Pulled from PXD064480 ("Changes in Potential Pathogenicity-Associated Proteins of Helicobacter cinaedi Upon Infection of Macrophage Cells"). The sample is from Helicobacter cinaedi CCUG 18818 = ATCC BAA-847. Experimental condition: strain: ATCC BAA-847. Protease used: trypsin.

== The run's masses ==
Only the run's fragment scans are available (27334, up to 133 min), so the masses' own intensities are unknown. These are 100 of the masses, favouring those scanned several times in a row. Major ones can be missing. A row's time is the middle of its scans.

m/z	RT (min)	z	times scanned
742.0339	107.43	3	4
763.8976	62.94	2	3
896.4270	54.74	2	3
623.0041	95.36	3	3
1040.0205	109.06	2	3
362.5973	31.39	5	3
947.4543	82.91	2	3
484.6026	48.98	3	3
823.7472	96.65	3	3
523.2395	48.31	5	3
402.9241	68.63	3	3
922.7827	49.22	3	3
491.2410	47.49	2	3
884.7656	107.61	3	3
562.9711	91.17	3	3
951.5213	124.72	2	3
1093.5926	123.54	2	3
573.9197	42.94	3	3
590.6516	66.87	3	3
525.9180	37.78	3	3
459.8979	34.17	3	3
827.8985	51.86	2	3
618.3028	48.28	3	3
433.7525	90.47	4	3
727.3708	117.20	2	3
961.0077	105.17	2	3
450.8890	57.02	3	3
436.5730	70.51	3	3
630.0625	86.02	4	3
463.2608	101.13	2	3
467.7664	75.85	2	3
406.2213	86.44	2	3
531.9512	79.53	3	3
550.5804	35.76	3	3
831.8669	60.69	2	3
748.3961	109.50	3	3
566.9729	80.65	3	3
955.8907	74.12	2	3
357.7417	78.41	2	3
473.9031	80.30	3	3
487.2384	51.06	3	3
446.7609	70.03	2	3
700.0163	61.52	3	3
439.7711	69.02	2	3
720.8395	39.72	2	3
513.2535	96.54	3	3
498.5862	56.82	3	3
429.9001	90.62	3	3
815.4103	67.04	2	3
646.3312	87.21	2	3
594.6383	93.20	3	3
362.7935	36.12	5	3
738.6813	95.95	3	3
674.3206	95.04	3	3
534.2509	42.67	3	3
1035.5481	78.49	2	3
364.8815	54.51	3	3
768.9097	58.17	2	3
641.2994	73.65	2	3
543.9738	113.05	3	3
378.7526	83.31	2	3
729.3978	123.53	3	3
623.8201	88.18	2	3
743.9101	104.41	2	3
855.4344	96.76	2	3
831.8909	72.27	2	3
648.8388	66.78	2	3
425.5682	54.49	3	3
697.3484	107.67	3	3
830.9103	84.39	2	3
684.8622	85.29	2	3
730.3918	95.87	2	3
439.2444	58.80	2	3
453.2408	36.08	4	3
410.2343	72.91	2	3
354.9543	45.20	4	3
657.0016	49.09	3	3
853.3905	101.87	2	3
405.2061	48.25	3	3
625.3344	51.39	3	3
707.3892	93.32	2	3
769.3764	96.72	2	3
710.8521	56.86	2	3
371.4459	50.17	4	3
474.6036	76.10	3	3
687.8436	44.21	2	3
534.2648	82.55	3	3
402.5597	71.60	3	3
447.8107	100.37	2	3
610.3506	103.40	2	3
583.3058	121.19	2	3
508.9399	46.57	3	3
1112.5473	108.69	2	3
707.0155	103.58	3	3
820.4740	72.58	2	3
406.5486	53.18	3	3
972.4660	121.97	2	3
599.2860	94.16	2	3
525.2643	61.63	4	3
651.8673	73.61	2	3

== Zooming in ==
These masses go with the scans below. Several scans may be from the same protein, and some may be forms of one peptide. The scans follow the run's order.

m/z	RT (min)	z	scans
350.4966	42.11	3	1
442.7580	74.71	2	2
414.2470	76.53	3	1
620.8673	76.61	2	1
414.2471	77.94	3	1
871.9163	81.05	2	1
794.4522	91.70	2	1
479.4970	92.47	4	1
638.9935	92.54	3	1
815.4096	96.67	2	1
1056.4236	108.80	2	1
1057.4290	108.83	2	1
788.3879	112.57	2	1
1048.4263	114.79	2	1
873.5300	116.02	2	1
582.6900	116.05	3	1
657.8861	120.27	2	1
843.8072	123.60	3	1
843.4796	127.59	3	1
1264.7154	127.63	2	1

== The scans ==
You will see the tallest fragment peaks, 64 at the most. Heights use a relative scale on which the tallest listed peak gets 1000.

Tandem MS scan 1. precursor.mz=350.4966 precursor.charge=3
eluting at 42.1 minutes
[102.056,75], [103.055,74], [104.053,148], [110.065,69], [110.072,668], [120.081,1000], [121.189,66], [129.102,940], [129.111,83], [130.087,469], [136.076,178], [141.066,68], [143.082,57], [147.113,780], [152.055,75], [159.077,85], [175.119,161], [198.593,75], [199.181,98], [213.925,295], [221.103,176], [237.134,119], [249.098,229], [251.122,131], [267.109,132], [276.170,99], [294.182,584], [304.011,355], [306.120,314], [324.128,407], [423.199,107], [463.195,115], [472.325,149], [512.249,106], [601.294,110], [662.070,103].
Interpreted peaks: 147.11 [y1], 294.18 [y2], 512.25 [y4], 324.13 [b3], 423.20 [b4], 129.10 [y1-H2O], 130.09 [y1-NH3], 276.17 [y2-H2O], 306.12 [b3-H2O], 159.08 [a2], 237.13 [int(HV)], 249.10 [int(EH-H2O)], 267.11 [int(EH)], 102.06 [immonium E], 104.05 [immonium M], 110.07 [immonium H], 120.08 [immonium F]
Possible identities:
1) GEHVDSMFK: 99%
Protein: Chaperonin GroEL (groEL, A0AAI8QI73)

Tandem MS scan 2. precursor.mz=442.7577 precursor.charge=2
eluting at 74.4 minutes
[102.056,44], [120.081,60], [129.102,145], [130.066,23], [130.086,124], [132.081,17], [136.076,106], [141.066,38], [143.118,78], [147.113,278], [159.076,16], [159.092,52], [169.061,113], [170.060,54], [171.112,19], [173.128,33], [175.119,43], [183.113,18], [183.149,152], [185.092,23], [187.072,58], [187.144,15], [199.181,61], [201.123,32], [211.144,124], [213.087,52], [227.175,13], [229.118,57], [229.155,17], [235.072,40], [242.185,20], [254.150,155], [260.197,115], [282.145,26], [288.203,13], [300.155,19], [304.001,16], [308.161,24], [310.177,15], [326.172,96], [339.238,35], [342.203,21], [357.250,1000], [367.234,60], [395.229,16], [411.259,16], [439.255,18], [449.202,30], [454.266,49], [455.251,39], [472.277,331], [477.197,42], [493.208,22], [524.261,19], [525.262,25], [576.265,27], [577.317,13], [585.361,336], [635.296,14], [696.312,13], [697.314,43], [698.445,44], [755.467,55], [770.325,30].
Interpreted peaks: 147.11 [y1], 260.20 [y2], 357.25 [y3], 472.28 [y4], 585.36 [y5], 698.45 [y6], 755.47 [y7], 187.07 [b2], 300.16 [b3], 129.10 [y1-H2O], 130.09 [y1-NH3], 242.19 [y2-H2O], 339.24 [y3-H2O], 454.27 [y4-H2O], 455.25 [y4-NH3], 169.06 [b2-H2O], 282.15 [b3-H2O], 395.23 [b4-H2O], 102.06 [a1], 159.08 [a2], 143.12 [int(GI-CO)], 171.11 [int(GI)], 183.15 [int(PL-CO)], 185.09 [int(DP-CO)], 199.18 [int(II-CO)], 201.12 [int(ID-CO)], 211.14 [int(PL)], 213.09 [int(DP)], 227.18 [int(II)], 229.12 [int(ID)], 326.17 [int(IDP)], 342.20 [int(IID)], 439.26 [int(IIDP)]
Possible identities:
1) EGIIDPLK: 99%
Protein: Chaperonin GroEL (groEL, A0AAI8QI73)

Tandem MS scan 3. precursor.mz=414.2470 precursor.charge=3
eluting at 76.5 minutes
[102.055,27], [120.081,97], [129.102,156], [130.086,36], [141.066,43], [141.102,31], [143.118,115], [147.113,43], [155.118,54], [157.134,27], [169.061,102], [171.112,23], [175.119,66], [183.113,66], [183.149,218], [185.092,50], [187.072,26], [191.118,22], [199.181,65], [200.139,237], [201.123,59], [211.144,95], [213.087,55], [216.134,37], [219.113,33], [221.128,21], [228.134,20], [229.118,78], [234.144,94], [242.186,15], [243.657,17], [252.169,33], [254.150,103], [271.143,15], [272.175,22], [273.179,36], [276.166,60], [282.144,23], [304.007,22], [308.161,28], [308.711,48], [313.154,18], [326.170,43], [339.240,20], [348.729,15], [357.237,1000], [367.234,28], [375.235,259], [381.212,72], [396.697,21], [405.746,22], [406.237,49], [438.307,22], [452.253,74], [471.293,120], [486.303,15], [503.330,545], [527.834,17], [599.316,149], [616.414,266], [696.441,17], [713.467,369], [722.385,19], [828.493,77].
Compared with scan 2, this peptide measures about 356.22 Da heavier. Recurring here: that scan's b2. Shifted by that mass: scan 2's y1 to 503.33 (y4 here), y2 to 616.41 (y5 here), y3 to 713.47 (y6 here), y4 to 828.49 (y7 here).
Interpreted peaks: 175.12 [y1], 276.17 [y2], 375.24 [y3], 503.33 [y4], 252.17 [y4(2+)], 616.41 [y5], 308.71 [y5(2+)], 713.47 [y6], 357.24 [y6(2+)], 828.49 [y7], 471.29 [y8(2+)], 527.83 [y9(2+)], 187.07 [b2], 486.30 [y4-NH3], 243.66 [y4-NH3(2+)], 696.44 [y6-NH3], 405.75 [y7-H2O(2+)], 406.24 [y7-NH3(2+)], 169.06 [b2-H2O], 282.14 [b3-H2O], 102.06 [a1], 143.12 [int(GI-CO)], 171.11 [int(GI)], 183.11 [int(VT-H2O)], 183.15 [int(PL-CO)], 185.09 [int(DP-CO)], 201.12 [int(VT)], 211.14 [int(PL)], 213.09 [int(DP)], 229.12 [int(ID)], 242.19 [int(LK)], 326.17 [int(IDP)], 339.24 [int(PLK)], 438.31 [int(PLKV)]
Possible identities:
1) EGIIDPLKVTR: 99%
Protein: Chaperonin GroEL (groEL, A0AAI8QI73)

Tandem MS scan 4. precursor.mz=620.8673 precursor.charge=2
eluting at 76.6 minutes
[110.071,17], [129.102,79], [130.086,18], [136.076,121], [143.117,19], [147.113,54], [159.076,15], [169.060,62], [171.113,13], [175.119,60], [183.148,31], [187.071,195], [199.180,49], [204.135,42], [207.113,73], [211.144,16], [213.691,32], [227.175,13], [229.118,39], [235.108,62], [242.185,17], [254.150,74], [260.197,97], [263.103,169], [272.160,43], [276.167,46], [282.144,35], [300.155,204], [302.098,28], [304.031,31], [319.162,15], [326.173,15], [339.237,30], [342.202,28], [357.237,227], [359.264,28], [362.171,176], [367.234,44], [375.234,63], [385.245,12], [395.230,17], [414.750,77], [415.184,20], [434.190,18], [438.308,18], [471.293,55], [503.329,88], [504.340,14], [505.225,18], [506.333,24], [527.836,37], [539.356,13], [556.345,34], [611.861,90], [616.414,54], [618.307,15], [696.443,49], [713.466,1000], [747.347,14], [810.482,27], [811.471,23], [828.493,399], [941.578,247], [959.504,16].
The same neutral mass as scan 3, in a different charge state and at about the same time. The peaks in common include that scan's y3, y4, y5, y6, y6(2+), y7, y8(2+) and y9(2+).
Interpreted peaks: 175.12 [y1], 276.17 [y2], 375.23 [y3], 503.33 [y4], 616.41 [y5], 713.47 [y6], 357.24 [y6(2+)], 828.49 [y7], 414.75 [y7(2+)], 941.58 [y8], 471.29 [y8(2+)], 527.84 [y9(2+)], 556.35 [y10(2+)], 187.07 [b2], 300.16 [b3], 696.44 [y6-NH3], 810.48 [y7-H2O], 811.47 [y7-NH3], 169.06 [b2-H2O], 282.14 [b3-H2O], 395.23 [b4-H2O], 159.08 [a2], 272.16 [a3], 611.86 [p-H2O(2+)], 143.12 [int(GI-CO)], 171.11 [int(GI)], 183.15 [int(PL-CO)], 199.18 [int(II-CO)], 211.14 [int(PL)], 227.18 [int(II)], 229.12 [int(ID)], 242.19 [int(LK)], 326.17 [int(IDP)], 339.24 [int(PLK)], 342.20 [int(IID)], 438.31 [int(PLKV)], 539.36 [int(PLKVT)]
Possible identities:
1) EGIIDPLKVTR: 99%
Protein: Chaperonin GroEL (groEL, A0AAI8QI73)
Further peaks fit a co-eluting peptide: AYNEGNHIVIEIADDGK, 3+, precursor 619.97. Ions: 147.11 [y1], 204.14 [y2], 235.11 [b2], 319.16 [y3], 434.19 [y4], 505.23 [y5], 618.31 [y6], 747.35 [y7], 959.50 [y9]

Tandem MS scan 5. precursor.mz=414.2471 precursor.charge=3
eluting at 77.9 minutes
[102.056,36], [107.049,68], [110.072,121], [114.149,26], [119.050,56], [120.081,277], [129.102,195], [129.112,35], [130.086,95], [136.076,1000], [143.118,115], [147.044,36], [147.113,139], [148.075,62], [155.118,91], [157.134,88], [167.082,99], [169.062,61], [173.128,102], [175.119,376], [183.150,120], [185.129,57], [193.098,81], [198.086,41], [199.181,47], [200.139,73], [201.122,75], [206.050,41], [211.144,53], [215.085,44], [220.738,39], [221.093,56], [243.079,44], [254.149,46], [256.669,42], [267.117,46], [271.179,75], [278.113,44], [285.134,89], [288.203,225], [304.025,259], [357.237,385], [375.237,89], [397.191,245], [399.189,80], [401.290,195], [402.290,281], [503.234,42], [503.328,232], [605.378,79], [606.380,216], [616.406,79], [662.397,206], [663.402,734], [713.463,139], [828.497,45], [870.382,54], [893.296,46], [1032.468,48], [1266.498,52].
The same precursor as scan 3. The peaks in common include scan 3's y1, y3, y4, y5, y6, y6(2+) and y7.
Interpreted peaks: 175.12 [y1], 375.24 [y3], 503.33 [y4], 616.41 [y5], 713.46 [y6], 357.24 [y6(2+)], 828.50 [y7], 169.06 [b2-H2O], 102.06 [a1], 129.11 [immonium R]
Possible identities:
1) EGIIDPLKVTR: 99%
Protein: Chaperonin GroEL (groEL, A0AAI8QI73)
Further peaks fit a co-eluting peptide: YGGFLLR, 2+, precursor 413.23. Ions: 221.09 [b2], 278.11 [b3], 288.20 [y2], 401.29 [y3], 605.38 [y5], 662.40 [y6]

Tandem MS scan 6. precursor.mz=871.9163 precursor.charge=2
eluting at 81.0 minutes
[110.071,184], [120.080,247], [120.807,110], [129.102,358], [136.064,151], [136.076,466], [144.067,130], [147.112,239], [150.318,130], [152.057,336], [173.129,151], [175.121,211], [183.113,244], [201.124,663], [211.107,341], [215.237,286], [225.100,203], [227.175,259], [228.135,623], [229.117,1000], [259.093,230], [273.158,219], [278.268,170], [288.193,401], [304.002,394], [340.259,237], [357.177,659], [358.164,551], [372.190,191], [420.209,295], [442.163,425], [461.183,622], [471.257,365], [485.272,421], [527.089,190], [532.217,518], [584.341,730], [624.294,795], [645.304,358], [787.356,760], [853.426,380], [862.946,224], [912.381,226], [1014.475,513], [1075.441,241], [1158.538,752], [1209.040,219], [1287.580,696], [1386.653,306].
Interpreted peaks: 147.11 [y1], 420.21 [y4], 624.29 [y6], 787.36 [y7], 1014.48 [y10], 1158.54 [y12], 1287.58 [y13], 1386.65 [y14], 228.14 [b2], 357.18 [b3], 129.10 [y1-H2O], 211.11 [b2-NH3], 120.08 [immonium F], 136.08 [immonium Y]
Possible identities:
1) VQEVEGSGGIYGFDASK: 99%
Protein: Chaperonin GroEL (groEL, A0AAI8QI73)

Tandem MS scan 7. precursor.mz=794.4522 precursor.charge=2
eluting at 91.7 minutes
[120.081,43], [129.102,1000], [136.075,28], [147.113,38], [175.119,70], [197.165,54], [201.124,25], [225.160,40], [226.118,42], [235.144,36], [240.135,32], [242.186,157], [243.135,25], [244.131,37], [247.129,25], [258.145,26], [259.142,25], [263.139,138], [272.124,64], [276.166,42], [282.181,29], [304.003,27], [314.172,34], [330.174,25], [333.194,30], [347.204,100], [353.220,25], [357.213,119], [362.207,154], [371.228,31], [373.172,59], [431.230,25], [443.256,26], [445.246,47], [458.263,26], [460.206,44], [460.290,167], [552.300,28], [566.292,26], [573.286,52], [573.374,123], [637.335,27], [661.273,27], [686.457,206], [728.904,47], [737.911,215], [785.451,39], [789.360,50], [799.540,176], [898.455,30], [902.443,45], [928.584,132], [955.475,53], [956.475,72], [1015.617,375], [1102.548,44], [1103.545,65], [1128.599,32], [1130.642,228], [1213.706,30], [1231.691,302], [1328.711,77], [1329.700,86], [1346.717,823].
Interpreted peaks: 175.12 [y1], 276.17 [y2], 347.20 [y3], 460.29 [y4], 573.37 [y5], 686.46 [y6], 799.54 [y7], 928.58 [y8], 1015.62 [y9], 1130.64 [y10], 1231.69 [y11], 1346.72 [y12], 737.91 [y13(2+)], 242.19 [b2], 357.21 [b3], 458.26 [b4], 573.29 [b5], 789.36 [b7], 902.44 [b8], 259.14 [y2-NH3], 330.17 [y3-NH3], 1328.71 [y12-H2O], 1329.70 [y12-NH3], 728.90 [y13-H2O(2+)], 225.16 [b2-NH3], 785.45 [p-H2O(2+)], 243.14 [int(EI)], 244.13 [int(KD)], 460.21 [int(KDTD)]
Possible identities:
1) LKDTDSEILILATR: 99%
Protein: Glutamate racemase (murI, A0AAI8QH38)

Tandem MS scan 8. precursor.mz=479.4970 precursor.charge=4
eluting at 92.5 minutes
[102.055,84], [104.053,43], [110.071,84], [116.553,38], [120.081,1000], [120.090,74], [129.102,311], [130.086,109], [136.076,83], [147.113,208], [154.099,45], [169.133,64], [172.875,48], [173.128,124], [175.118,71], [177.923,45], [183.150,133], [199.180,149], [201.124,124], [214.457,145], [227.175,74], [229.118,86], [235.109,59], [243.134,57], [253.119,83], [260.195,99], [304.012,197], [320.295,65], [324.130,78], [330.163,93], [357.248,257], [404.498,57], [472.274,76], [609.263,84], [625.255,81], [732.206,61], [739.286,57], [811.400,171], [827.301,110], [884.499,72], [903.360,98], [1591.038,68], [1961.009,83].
Against scan 2, the neutral mass is about 1030.46 Da heavier. Shared peaks include scan 2's y1, y2, y3 and y4.
Interpreted peaks: 147.11 [y1], 260.20 [y2], 357.25 [y3], 472.27 [y4], 884.50 [y8], 324.13 [b3], 625.26 [b6], 903.36 [b8], 609.26 [b11(2+)], 129.10 [y1-H2O], 130.09 [y1-NH3], 199.18 [int(II-CO)], 201.12 [int(ID-CO)], 227.18 [int(II)], 229.12 [int(ID)], 102.06 [immonium E], 104.05 [immonium M], 110.07 [immonium H], 120.08 [immonium F]
Possible identities:
1) GEHVDSMFKEGIIDPLK: 99%
Protein: Chaperonin GroEL (groEL, A0AAI8QI73)

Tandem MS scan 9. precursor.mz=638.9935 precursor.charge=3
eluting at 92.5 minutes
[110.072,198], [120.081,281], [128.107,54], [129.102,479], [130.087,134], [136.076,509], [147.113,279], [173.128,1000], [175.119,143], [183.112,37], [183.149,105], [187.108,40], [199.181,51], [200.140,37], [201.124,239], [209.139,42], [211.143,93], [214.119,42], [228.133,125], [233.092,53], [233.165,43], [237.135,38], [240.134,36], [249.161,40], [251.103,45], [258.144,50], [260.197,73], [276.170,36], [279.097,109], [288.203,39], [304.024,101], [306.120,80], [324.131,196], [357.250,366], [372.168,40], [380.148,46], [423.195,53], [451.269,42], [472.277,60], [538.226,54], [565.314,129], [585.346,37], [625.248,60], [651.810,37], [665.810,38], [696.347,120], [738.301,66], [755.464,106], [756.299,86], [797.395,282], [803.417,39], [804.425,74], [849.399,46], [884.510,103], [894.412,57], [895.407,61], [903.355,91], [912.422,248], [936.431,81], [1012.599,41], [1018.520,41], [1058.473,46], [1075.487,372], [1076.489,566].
Same neutral mass as scan 8, at another charge and at about the same time. The peaks in common include scan 8's b3, y1, y2, y3, y4 and y8.
Interpreted peaks: 147.11 [y1], 260.20 [y2], 357.25 [y3], 472.28 [y4], 755.46 [y7], 884.51 [y8], 1012.60 [y9], 324.13 [b3], 423.20 [b4], 538.23 [b5], 756.30 [b7], 665.81 [b12(2+)], 129.10 [y1-H2O], 130.09 [y1-NH3], 306.12 [b3-H2O], 110.07 [immonium H], 120.08 [immonium F]
Possible identities:
1) GEHVDSMFKEGIIDPLK: 99%
Protein: Chaperonin GroEL (groEL, A0AAI8QI73)

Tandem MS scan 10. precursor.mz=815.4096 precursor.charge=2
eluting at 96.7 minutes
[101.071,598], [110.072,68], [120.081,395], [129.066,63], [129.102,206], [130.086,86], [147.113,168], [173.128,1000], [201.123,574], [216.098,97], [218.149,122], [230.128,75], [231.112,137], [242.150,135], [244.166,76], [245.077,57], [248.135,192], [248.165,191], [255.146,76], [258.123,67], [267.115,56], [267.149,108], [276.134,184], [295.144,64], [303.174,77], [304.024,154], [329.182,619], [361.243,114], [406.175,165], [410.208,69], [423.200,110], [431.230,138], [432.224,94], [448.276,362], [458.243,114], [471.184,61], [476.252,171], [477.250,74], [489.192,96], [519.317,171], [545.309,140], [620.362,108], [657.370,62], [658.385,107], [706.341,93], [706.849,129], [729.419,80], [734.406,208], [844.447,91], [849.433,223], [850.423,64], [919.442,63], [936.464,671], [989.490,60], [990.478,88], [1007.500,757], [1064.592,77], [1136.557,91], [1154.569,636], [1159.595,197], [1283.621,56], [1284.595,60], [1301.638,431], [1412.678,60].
Interpreted peaks: 147.11 [y1], 361.24 [y3], 448.28 [y4], 519.32 [y5], 620.36 [y6], 734.41 [y7], 849.43 [y8], 936.46 [y9], 1007.50 [y10], 1154.57 [y11], 1301.64 [y12], 201.12 [b2], 329.18 [b3], 476.25 [b4], 129.10 [y1-H2O], 130.09 [y1-NH3], 919.44 [y9-NH3], 989.49 [y10-H2O], 990.48 [y10-NH3], 1136.56 [y11-H2O], 1283.62 [y12-H2O], 1412.68 [y13-NH3], 706.34 [y13-H2O(2+)], 458.24 [b4-H2O], 173.13 [a2], 216.10 [int(NT)], 242.15 [int(LQ)], 267.15 [int(FF-CO)], 276.13 [int(QF)], 295.14 [int(FF)], 423.20 [int(QFF)], 101.07 [immonium Q], 120.08 [immonium F]
Possible identities:
1) SLQFFASDNTASLTK: 99%
Protein: Glutamate racemase (murI, A0AAI8QH38)

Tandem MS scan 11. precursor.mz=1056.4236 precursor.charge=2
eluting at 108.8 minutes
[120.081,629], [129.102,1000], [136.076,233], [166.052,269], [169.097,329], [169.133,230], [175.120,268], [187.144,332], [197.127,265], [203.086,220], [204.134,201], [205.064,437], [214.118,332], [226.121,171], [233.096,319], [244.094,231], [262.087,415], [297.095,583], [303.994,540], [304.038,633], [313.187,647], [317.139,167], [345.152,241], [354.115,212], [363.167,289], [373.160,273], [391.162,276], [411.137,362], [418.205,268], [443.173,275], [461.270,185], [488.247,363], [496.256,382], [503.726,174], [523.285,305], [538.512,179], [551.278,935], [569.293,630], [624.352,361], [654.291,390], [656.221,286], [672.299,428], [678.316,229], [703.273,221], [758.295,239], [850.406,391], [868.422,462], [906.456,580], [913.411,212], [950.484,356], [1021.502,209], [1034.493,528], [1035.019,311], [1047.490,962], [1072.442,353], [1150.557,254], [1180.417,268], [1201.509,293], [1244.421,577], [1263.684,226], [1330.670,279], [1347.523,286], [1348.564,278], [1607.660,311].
Interpreted peaks: 166.05 [y1], 297.10 [y2], 354.12 [y3], 411.14 [y4], 656.22 [y7], 1244.42 [y13], 569.29 [b5], 868.42 [b8], 233.10 [y2-CH4SO], 1180.42 [y13-CH4SO], 551.28 [b5-H2O], 850.41 [b8-H2O], 654.29 [b13-H2O(2+)], 496.26 [int(PVPAM)]
Possible identities:
1) EDKPVPAMPDMGGMGGMGGMM[+15.9949]: 85%
Protein: Chaperonin GroEL (groEL, A0AAI8QI73)

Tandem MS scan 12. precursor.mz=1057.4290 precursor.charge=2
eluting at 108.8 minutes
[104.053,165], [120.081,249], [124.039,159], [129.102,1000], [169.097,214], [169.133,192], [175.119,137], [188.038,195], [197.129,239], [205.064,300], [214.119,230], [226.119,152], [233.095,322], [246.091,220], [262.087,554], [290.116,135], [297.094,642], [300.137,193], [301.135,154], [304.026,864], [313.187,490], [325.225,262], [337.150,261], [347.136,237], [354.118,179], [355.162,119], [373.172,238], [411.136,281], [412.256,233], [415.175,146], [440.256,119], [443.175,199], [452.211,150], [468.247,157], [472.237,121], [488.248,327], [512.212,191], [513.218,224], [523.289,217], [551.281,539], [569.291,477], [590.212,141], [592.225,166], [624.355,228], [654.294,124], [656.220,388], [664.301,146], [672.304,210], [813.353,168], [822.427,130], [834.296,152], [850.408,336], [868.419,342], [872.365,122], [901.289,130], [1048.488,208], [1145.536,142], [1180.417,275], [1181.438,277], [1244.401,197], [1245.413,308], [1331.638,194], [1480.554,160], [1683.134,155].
Interpreted peaks: 297.09 [y2], 354.12 [y3], 411.14 [y4], 656.22 [y7], 901.29 [y10], 373.17 [b3], 569.29 [b5], 868.42 [b8], 233.10 [y2-CH4SO], 290.12 [y3-CH4SO], 347.14 [y4-CH4SO], 592.23 [y7-CH4SO], 1180.42 [y13-CH4SO], 355.16 [b3-H2O], 452.21 [b4-H2O], 551.28 [b5-H2O], 850.41 [b8-H2O], 654.29 [b13-H2O(2+)], 246.09 [int(MGG)], 262.09 [int(GGM[+15.9949])], 300.14 [int(PAM)], 325.23 [int(KPV)], 512.21 [int(PAMPD)], 104.05 [immonium M], 513.22 [int(PAMPD)+i]
Possible identities:
1) EDKPVPAMPDMGGMGGMGGM[+15.9949]M with an M+2 precursor: 45%
2) EDKPVPAMPDMGGMGGMGGMM[+15.9949] with an M+2 precursor: 45%
The peaks do not settle the modification site.
Protein: Chaperonin GroEL (groEL, A0AAI8QI73)

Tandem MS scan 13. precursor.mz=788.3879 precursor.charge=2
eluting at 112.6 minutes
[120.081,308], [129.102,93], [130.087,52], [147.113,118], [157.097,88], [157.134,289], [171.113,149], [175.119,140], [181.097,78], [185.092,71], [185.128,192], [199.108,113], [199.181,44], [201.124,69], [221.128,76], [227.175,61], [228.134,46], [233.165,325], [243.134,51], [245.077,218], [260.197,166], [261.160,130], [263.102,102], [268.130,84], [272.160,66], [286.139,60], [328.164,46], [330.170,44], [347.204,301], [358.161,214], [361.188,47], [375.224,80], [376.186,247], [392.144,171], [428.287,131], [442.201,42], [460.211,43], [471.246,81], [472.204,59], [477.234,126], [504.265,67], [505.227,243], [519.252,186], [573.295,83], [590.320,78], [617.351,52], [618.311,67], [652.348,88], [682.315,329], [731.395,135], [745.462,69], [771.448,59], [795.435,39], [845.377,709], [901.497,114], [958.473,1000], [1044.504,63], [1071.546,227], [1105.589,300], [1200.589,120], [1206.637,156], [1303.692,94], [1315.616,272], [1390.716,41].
Interpreted peaks: 175.12 [y1], 347.20 [y3], 519.25 [y5], 682.32 [y6], 845.38 [y7], 1071.55 [y9], 1200.59 [y10], 1315.62 [y11], 261.16 [b2], 376.19 [b3], 505.23 [b4], 618.31 [b5], 731.40 [b6], 233.17 [a2], 477.23 [a4], 590.32 [a5], 199.18 [int(II-CO)], 227.18 [int(II)], 243.13 [int(EI)], 245.08 [int(DE)], 263.10 [int(FD)], 358.16 [int(DEI)], 392.14 [int(FDE)], 471.25 [int(DEII)], 120.08 [immonium F]
Possible identities:
1) LFDEIIYYGDTAR: 99%
Protein: Glutamate racemase (murI, A0AAI8QH38)
Further peaks fit a co-eluting peptide: AISPTFGGINLEDIK, 2+, precursor 787.93. Ions: 147.11 [y1], 185.13 [b2], 260.20 [y2], 272.16 [b3], 375.22 [y3], 504.27 [y4], 617.35 [y5], 901.50 [y8], 1105.59 [y10], 1206.64 [y11], 1303.69 [y12], 1390.72 [y13]

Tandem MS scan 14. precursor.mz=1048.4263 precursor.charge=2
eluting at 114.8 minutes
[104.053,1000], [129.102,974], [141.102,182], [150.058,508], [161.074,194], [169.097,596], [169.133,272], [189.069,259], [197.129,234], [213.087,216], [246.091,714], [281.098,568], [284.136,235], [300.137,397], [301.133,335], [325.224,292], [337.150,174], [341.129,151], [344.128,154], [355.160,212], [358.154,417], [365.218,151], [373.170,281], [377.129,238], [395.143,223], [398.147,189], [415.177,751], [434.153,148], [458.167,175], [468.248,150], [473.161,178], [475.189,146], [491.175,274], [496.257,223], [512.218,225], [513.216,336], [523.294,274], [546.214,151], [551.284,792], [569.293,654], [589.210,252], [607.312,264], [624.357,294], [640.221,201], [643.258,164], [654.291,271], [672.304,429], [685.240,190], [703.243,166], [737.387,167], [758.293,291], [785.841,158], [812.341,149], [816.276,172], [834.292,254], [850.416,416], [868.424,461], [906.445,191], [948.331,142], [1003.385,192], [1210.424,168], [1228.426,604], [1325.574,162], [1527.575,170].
Relative to scan 11, this peptide measures about 15.99 Da lighter. Recurring here: that scan's b5 and b8. Moved by the same mass: scan 11's y1 to 150.06, y2 to 281.10, y4 to 395.14, y7 to 640.22, y13 to 1228.43.
Interpreted peaks: 150.06 [y1], 281.10 [y2], 395.14 [y4], 640.22 [y7], 1228.43 [y13], 1527.58 [y16], 373.17 [b3], 569.29 [b5], 737.39 [b7], 868.42 [b8], 1325.57 [b13], 785.84 [b16(2+)], 377.13 [y4-H2O], 1210.42 [y13-H2O], 355.16 [b3-H2O], 551.28 [b5-H2O], 850.42 [b8-H2O], 654.29 [b13-H2O(2+)], 246.09 [int(MGG)], 300.14 [int(PAM)], 325.22 [int(KPV)], 344.13 [int(MPD)], 365.22 [int(PVPA)], 458.17 [int(PDMGG)], 496.26 [int(PVPAM)], 512.22 [int(PAMPD)], 589.21 [int(PDMGGM)], 643.26 [int(PAMPDM)], 104.05 [immonium M]
Possible identities:
1) EDKPVPAMPDMGGMGGMGGMM: 99%
Protein: Chaperonin GroEL (groEL, A0AAI8QI73)

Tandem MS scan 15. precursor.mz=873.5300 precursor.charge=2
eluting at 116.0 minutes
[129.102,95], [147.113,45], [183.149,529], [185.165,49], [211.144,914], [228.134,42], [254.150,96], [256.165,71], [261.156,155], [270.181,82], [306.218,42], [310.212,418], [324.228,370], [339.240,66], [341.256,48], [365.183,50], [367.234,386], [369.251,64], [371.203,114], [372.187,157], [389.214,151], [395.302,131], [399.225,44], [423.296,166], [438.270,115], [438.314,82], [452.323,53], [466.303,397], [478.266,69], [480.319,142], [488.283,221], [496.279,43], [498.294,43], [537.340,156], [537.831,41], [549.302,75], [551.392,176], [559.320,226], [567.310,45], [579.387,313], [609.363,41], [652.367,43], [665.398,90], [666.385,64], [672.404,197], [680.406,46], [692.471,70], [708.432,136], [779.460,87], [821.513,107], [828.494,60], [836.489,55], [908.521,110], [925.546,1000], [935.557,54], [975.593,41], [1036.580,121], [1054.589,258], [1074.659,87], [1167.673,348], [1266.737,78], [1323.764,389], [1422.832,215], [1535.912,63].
Interpreted peaks: 147.11 [y1], 261.16 [y2], 389.21 [y3], 488.28 [y4], 559.32 [y5], 672.40 [y6], 828.49 [y8], 925.55 [y9], 1054.59 [y10], 1167.67 [y11], 1266.74 [y12], 1323.76 [y13], 1422.83 [y14], 1535.91 [y15], 211.14 [b2], 324.23 [b3], 423.30 [b4], 480.32 [b5], 579.39 [b6], 692.47 [b7], 821.51 [b8], 975.59 [b10], 1074.66 [b11], 129.10 [y1-H2O], 371.20 [y3-H2O], 372.19 [y3-NH3], 908.52 [y9-NH3], 1036.58 [y10-H2O], 306.22 [b3-H2O], 183.15 [a2], 395.30 [a4], 452.32 [a5], 551.39 [a6], 228.13 [int(VQ)], 254.15 [int(PGV)], 256.17 [int(VGV)], 270.18 [int(IVG)], 310.21 [int(PIV)], 367.23 [int(PIVG)], 369.25 [int(IVGV)], 399.23 [int(GVIE)], 438.27 [int(PGVLA)], 466.30 [int(PIVGV)], 537.34 [int(PGVLAV)]
Possible identities:
1) IPIVGVIEPGVLAVQNK: 99%
Protein: Glutamate racemase (murI, A0AAI8QH38)

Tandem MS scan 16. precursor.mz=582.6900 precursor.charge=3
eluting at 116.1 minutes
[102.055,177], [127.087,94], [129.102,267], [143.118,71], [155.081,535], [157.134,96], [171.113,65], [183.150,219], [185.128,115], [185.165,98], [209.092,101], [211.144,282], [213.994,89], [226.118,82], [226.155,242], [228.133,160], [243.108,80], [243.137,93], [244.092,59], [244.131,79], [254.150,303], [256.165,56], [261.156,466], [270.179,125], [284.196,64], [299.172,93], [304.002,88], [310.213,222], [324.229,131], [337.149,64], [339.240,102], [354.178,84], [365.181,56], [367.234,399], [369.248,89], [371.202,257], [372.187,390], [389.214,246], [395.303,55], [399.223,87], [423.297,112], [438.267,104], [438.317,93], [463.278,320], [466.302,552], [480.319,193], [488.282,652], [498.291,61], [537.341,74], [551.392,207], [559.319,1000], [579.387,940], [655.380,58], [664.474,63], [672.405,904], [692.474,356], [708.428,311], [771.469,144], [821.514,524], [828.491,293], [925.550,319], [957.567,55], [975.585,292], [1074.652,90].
Same neutral mass as scan 15, at another charge and at about the same time. Recurring here: scan 15's b11, y2, y3, y4, y5, y6, y8 and y9.
Interpreted peaks: 261.16 [y2], 389.21 [y3], 488.28 [y4], 559.32 [y5], 672.41 [y6], 771.47 [y7], 828.49 [y8], 925.55 [y9], 463.28 [y9(2+)], 211.14 [b2], 324.23 [b3], 423.30 [b4], 480.32 [b5], 579.39 [b6], 692.47 [b7], 821.51 [b8], 975.59 [b10], 1074.65 [b11], 129.10 [y1-H2O], 244.13 [y2-NH3], 371.20 [y3-H2O], 372.19 [y3-NH3], 655.38 [y6-NH3], 183.15 [a2], 395.30 [a4], 551.39 [a6], 664.47 [a7], 127.09 [int(PG-CO)], 143.12 [int(AV-CO)], 155.08 [int(PG)], 157.13 [int(LA-CO)], 171.11 [int(AV)], 185.13 [int(LA)], 228.13 [int(VQ)], 243.11 [int(QN)], 254.15 [int(PGV)], 256.17 [int(VGV)], 270.18 [int(IVG)], 284.20 [int(VLA)], 299.17 [int(AVQ)], 310.21 [int(PIV)], 367.23 [int(PIVG)], 369.25 [int(IVGV)], 399.22 [int(GVIE)], 466.30 [int(PIVGV)], 537.34 [int(PGVLAV)], 102.06 [immonium E]
Possible identities:
1) IPIVGVIEPGVLAVQNK: 99%
Protein: Glutamate racemase (murI, A0AAI8QH38)

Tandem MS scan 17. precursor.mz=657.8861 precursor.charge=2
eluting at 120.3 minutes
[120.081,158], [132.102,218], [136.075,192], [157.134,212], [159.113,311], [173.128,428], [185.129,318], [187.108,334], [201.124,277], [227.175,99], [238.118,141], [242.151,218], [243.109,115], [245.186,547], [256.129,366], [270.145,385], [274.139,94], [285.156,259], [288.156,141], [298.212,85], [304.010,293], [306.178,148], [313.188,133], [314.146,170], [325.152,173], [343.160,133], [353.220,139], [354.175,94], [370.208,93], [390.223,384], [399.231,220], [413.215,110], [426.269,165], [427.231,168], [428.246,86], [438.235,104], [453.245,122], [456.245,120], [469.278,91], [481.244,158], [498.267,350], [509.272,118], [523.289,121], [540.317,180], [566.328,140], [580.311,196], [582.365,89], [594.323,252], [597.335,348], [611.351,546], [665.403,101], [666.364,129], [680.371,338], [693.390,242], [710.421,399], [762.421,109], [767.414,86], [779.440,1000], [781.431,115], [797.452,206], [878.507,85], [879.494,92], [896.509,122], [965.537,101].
Interpreted peaks: 132.10 [y1], 245.19 [y2], 185.13 [b2], 298.21 [b3], 426.27 [b4], 540.32 [b5], 611.35 [b6], 710.42 [b7], 797.45 [b8], 896.51 [b9], 227.18 [y2-H2O], 523.29 [b5-NH3], 594.32 [b6-NH3], 693.39 [b7-NH3], 779.44 [b8-H2O], 878.51 [b9-H2O], 879.49 [b9-NH3], 965.54 [b10-H2O], 157.13 [a2], 256.13 [int(SVS-H2O)], 270.15 [int(SSL-H2O)], 274.14 [int(SVS)], 285.16 [int(NAV)], 288.16 [int(SSL)], 313.19 [int(ALQ)], 314.15 [int(QNA)], 413.22 [int(QNAV)], 427.23 [int(ALQN)]
Possible identities:
1) IALQNAVSVSSLL: 99%
Protein: Chaperonin GroEL (groEL, A0AAI8QI73)

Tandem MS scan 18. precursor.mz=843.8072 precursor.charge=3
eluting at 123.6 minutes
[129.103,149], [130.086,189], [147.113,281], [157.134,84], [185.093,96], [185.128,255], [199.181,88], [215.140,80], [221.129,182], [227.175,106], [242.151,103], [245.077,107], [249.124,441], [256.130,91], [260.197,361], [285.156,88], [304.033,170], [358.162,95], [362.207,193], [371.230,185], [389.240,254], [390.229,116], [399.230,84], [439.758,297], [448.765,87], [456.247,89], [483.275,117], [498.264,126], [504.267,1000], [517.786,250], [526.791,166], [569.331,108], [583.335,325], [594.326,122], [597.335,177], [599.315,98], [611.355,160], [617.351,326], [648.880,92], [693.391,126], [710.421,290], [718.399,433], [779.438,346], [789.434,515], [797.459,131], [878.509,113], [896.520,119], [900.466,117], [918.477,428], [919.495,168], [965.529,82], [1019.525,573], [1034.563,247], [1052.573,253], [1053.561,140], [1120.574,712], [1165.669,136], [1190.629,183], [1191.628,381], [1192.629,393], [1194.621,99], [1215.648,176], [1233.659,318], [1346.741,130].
Compared with scan 17, this peptide measures about 1214.64 Da heavier. Shared peaks include scan 17's b2, b6, b7, b8 and b9. Shifted by that mass: that scan's y1 to 1346.74 (y12 here).
Interpreted peaks: 147.11 [y1], 260.20 [y2], 389.24 [y3], 504.27 [y4], 617.35 [y5], 718.40 [y6], 789.43 [y7], 918.48 [y8], 1019.53 [y9], 1120.57 [y10], 1233.66 [y11], 1346.74 [y12], 1052.57 [y20(2+)], 185.13 [b2], 611.36 [b6], 710.42 [b7], 797.46 [b8], 896.52 [b9], 129.10 [y1-H2O], 130.09 [y1-NH3], 371.23 [y3-H2O], 900.47 [y8-H2O], 1215.65 [y11-H2O], 594.33 [b6-NH3], 693.39 [b7-NH3], 779.44 [b8-H2O], 878.51 [b9-H2O], 1053.56 [b11-NH3], 1165.67 [b12-H2O], 157.13 [a2], 199.18 [int(LL-CO)], 215.14 [int(LT)], 227.18 [int(LL)], 242.15 [int(LQ)], 245.08 [int(N[+0.9840]E)], 285.16 [int(NAV)], 358.16 [int(IN[+0.9840]E)]
Possible identities:
1) IALQNAVSVSSLLLTTEATIN[+0.9840]EIK: 99%
Protein: Chaperonin GroEL (groEL, A0AAI8QI73)

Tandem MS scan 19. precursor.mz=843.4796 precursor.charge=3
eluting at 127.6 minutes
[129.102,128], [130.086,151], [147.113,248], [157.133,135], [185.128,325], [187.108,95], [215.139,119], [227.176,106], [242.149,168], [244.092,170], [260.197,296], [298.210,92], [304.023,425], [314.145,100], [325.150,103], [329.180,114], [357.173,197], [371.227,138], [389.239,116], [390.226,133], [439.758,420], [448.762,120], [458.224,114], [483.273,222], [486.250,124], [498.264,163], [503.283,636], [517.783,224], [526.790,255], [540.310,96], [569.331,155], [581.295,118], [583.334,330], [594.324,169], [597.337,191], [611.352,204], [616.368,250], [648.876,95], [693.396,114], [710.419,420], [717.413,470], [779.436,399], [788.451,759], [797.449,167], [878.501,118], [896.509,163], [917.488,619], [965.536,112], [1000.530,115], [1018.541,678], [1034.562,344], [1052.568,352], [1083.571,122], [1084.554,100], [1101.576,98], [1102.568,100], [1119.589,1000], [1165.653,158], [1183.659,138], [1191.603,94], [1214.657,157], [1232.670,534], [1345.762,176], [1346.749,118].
Relative to scan 18, this peptide measures about 0.98 Da lighter. Recurring here: that scan's b2, b6, b7, b8, b9, y1, y2 and y3. Moved by the same mass: that scan's y4 to 503.28, y5 to 616.37, y6 to 717.41, y7 to 788.45, y8 to 917.49.
Interpreted peaks: 147.11 [y1], 260.20 [y2], 389.24 [y3], 503.28 [y4], 616.37 [y5], 717.41 [y6], 788.45 [y7], 917.49 [y8], 1018.54 [y9], 1119.59 [y10], 1232.67 [y11], 1345.76 [y12], 185.13 [b2], 298.21 [b3], 540.31 [b5], 611.35 [b6], 710.42 [b7], 797.45 [b8], 896.51 [b9], 1183.66 [b12], 129.10 [y1-H2O], 130.09 [y1-NH3], 371.23 [y3-H2O], 486.25 [y4-NH3], 1000.53 [y9-H2O], 1101.58 [y10-H2O], 1102.57 [y10-NH3], 1214.66 [y11-H2O], 594.32 [b6-NH3], 693.40 [b7-NH3], 779.44 [b8-H2O], 878.50 [b9-H2O], 965.54 [b10-H2O], 1052.57 [b11-H2O], 1165.65 [b12-H2O], 157.13 [a2], 187.11 [int(VS)], 215.14 [int(LT)], 227.18 [int(LL)], 242.15 [int(LQ)], 244.09 [int(NE)], 314.15 [int(QNA)], 329.18 [int(TIN)], 458.22 [int(TINE)]
Possible identities:
1) IALQNAVSVSSLLLTTEATINEIK: 99%
Protein: Chaperonin GroEL (groEL, A0AAI8QI73)

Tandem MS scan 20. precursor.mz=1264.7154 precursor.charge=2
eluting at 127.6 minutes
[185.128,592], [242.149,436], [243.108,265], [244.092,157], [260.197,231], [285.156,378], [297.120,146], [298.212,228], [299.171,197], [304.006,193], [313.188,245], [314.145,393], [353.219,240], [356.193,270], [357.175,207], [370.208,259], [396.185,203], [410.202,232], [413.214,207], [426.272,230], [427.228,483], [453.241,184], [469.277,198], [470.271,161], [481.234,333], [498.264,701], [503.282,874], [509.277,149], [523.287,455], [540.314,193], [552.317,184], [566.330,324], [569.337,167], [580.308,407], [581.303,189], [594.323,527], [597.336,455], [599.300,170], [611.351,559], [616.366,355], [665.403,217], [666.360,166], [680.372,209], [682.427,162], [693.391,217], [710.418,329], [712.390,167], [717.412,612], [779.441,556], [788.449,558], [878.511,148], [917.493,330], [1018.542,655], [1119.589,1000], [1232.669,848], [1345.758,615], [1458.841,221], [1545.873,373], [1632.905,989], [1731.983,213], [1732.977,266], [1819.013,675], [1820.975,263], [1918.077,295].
The same neutral mass as scan 19, at another charge and at about the same time. Shared peaks include that scan's y5, y6, y7, y8, y9, y10, y11 and y12.
Interpreted peaks: 260.20 [y2], 503.28 [y4], 616.37 [y5], 717.41 [y6], 788.45 [y7], 917.49 [y8], 1018.54 [y9], 1119.59 [y10], 1232.67 [y11], 1345.76 [y12], 1458.84 [y13], 1545.87 [y14], 1632.91 [y15], 1731.98 [y16], 1819.01 [y17], 1918.08 [y18], 185.13 [b2], 298.21 [b3], 426.27 [b4], 540.31 [b5], 611.35 [b6], 710.42 [b7], 523.29 [b5-NH3], 594.32 [b6-NH3], 693.39 [b7-NH3], 779.44 [b8-H2O], 878.51 [b9-H2O], 682.43 [a7], 242.15 [int(LQ)], 243.11 [int(QN)], 244.09 [int(NE)], 285.16 [int(NAV)], 313.19 [int(ALQ)], 314.15 [int(QNA)], 356.19 [int(LQN)], 357.18 [int(INE)], 413.21 [int(QNAV)], 427.23 [int(ALQN)], 1732.98 [y16+i]
Possible identities:
1) IALQNAVSVSSLLLTTEATINEIK: 99%
Protein: Chaperonin GroEL (groEL, A0AAI8QI73)

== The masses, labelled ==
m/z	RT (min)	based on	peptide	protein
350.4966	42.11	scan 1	GEHVDSMFK	groEL
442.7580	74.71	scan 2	EGIIDPLK	groEL
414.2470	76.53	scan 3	EGIIDPLKVTR	groEL
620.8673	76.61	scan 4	EGIIDPLKVTR	groEL
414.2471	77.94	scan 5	EGIIDPLKVTR	groEL
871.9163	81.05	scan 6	VQEVEGSGGIYGFDASK	groEL
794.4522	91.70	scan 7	LKDTDSEILILATR	murI
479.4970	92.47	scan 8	GEHVDSMFKEGIIDPLK	groEL
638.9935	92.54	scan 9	GEHVDSMFKEGIIDPLK	groEL
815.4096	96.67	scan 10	SLQFFASDNTASLTK	murI
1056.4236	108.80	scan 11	EDKPVPAMPDMGGMGGMGGMM[+15.9949]	groEL
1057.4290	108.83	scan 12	EDKPVPAMPDMGGMGGMGGM[+15.9949]M with an M+2 precursor (site uncertain)	groEL
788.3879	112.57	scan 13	LFDEIIYYGDTAR	murI
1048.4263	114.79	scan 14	EDKPVPAMPDMGGMGGMGGMM	groEL
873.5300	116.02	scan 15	IPIVGVIEPGVLAVQNK	murI
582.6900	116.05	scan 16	IPIVGVIEPGVLAVQNK	murI
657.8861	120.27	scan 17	IALQNAVSVSSLL	groEL
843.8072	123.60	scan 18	IALQNAVSVSSLLLTTEATIN[+0.9840]EIK	groEL
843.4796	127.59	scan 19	IALQNAVSVSSLLLTTEATINEIK	groEL
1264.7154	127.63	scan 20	IALQNAVSVSSLLLTTEATINEIK	groEL

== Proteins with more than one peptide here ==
- Scans 1, 2, 3, 4, 5, 6, 8, 9, 11, 12, 14, 17, 18, 19 and 20: 8 peptides of Chaperonin GroEL (groEL, A0AAI8QI73). These scans cover residues 466-547 of its 547 residues.
- Scans 7, 10, 13, 15 and 16: 4 peptides of Glutamate racemase (murI, A0AAI8QH38). These scans cover residues 24-36, 87-117 and 226-240 of its 246 residues.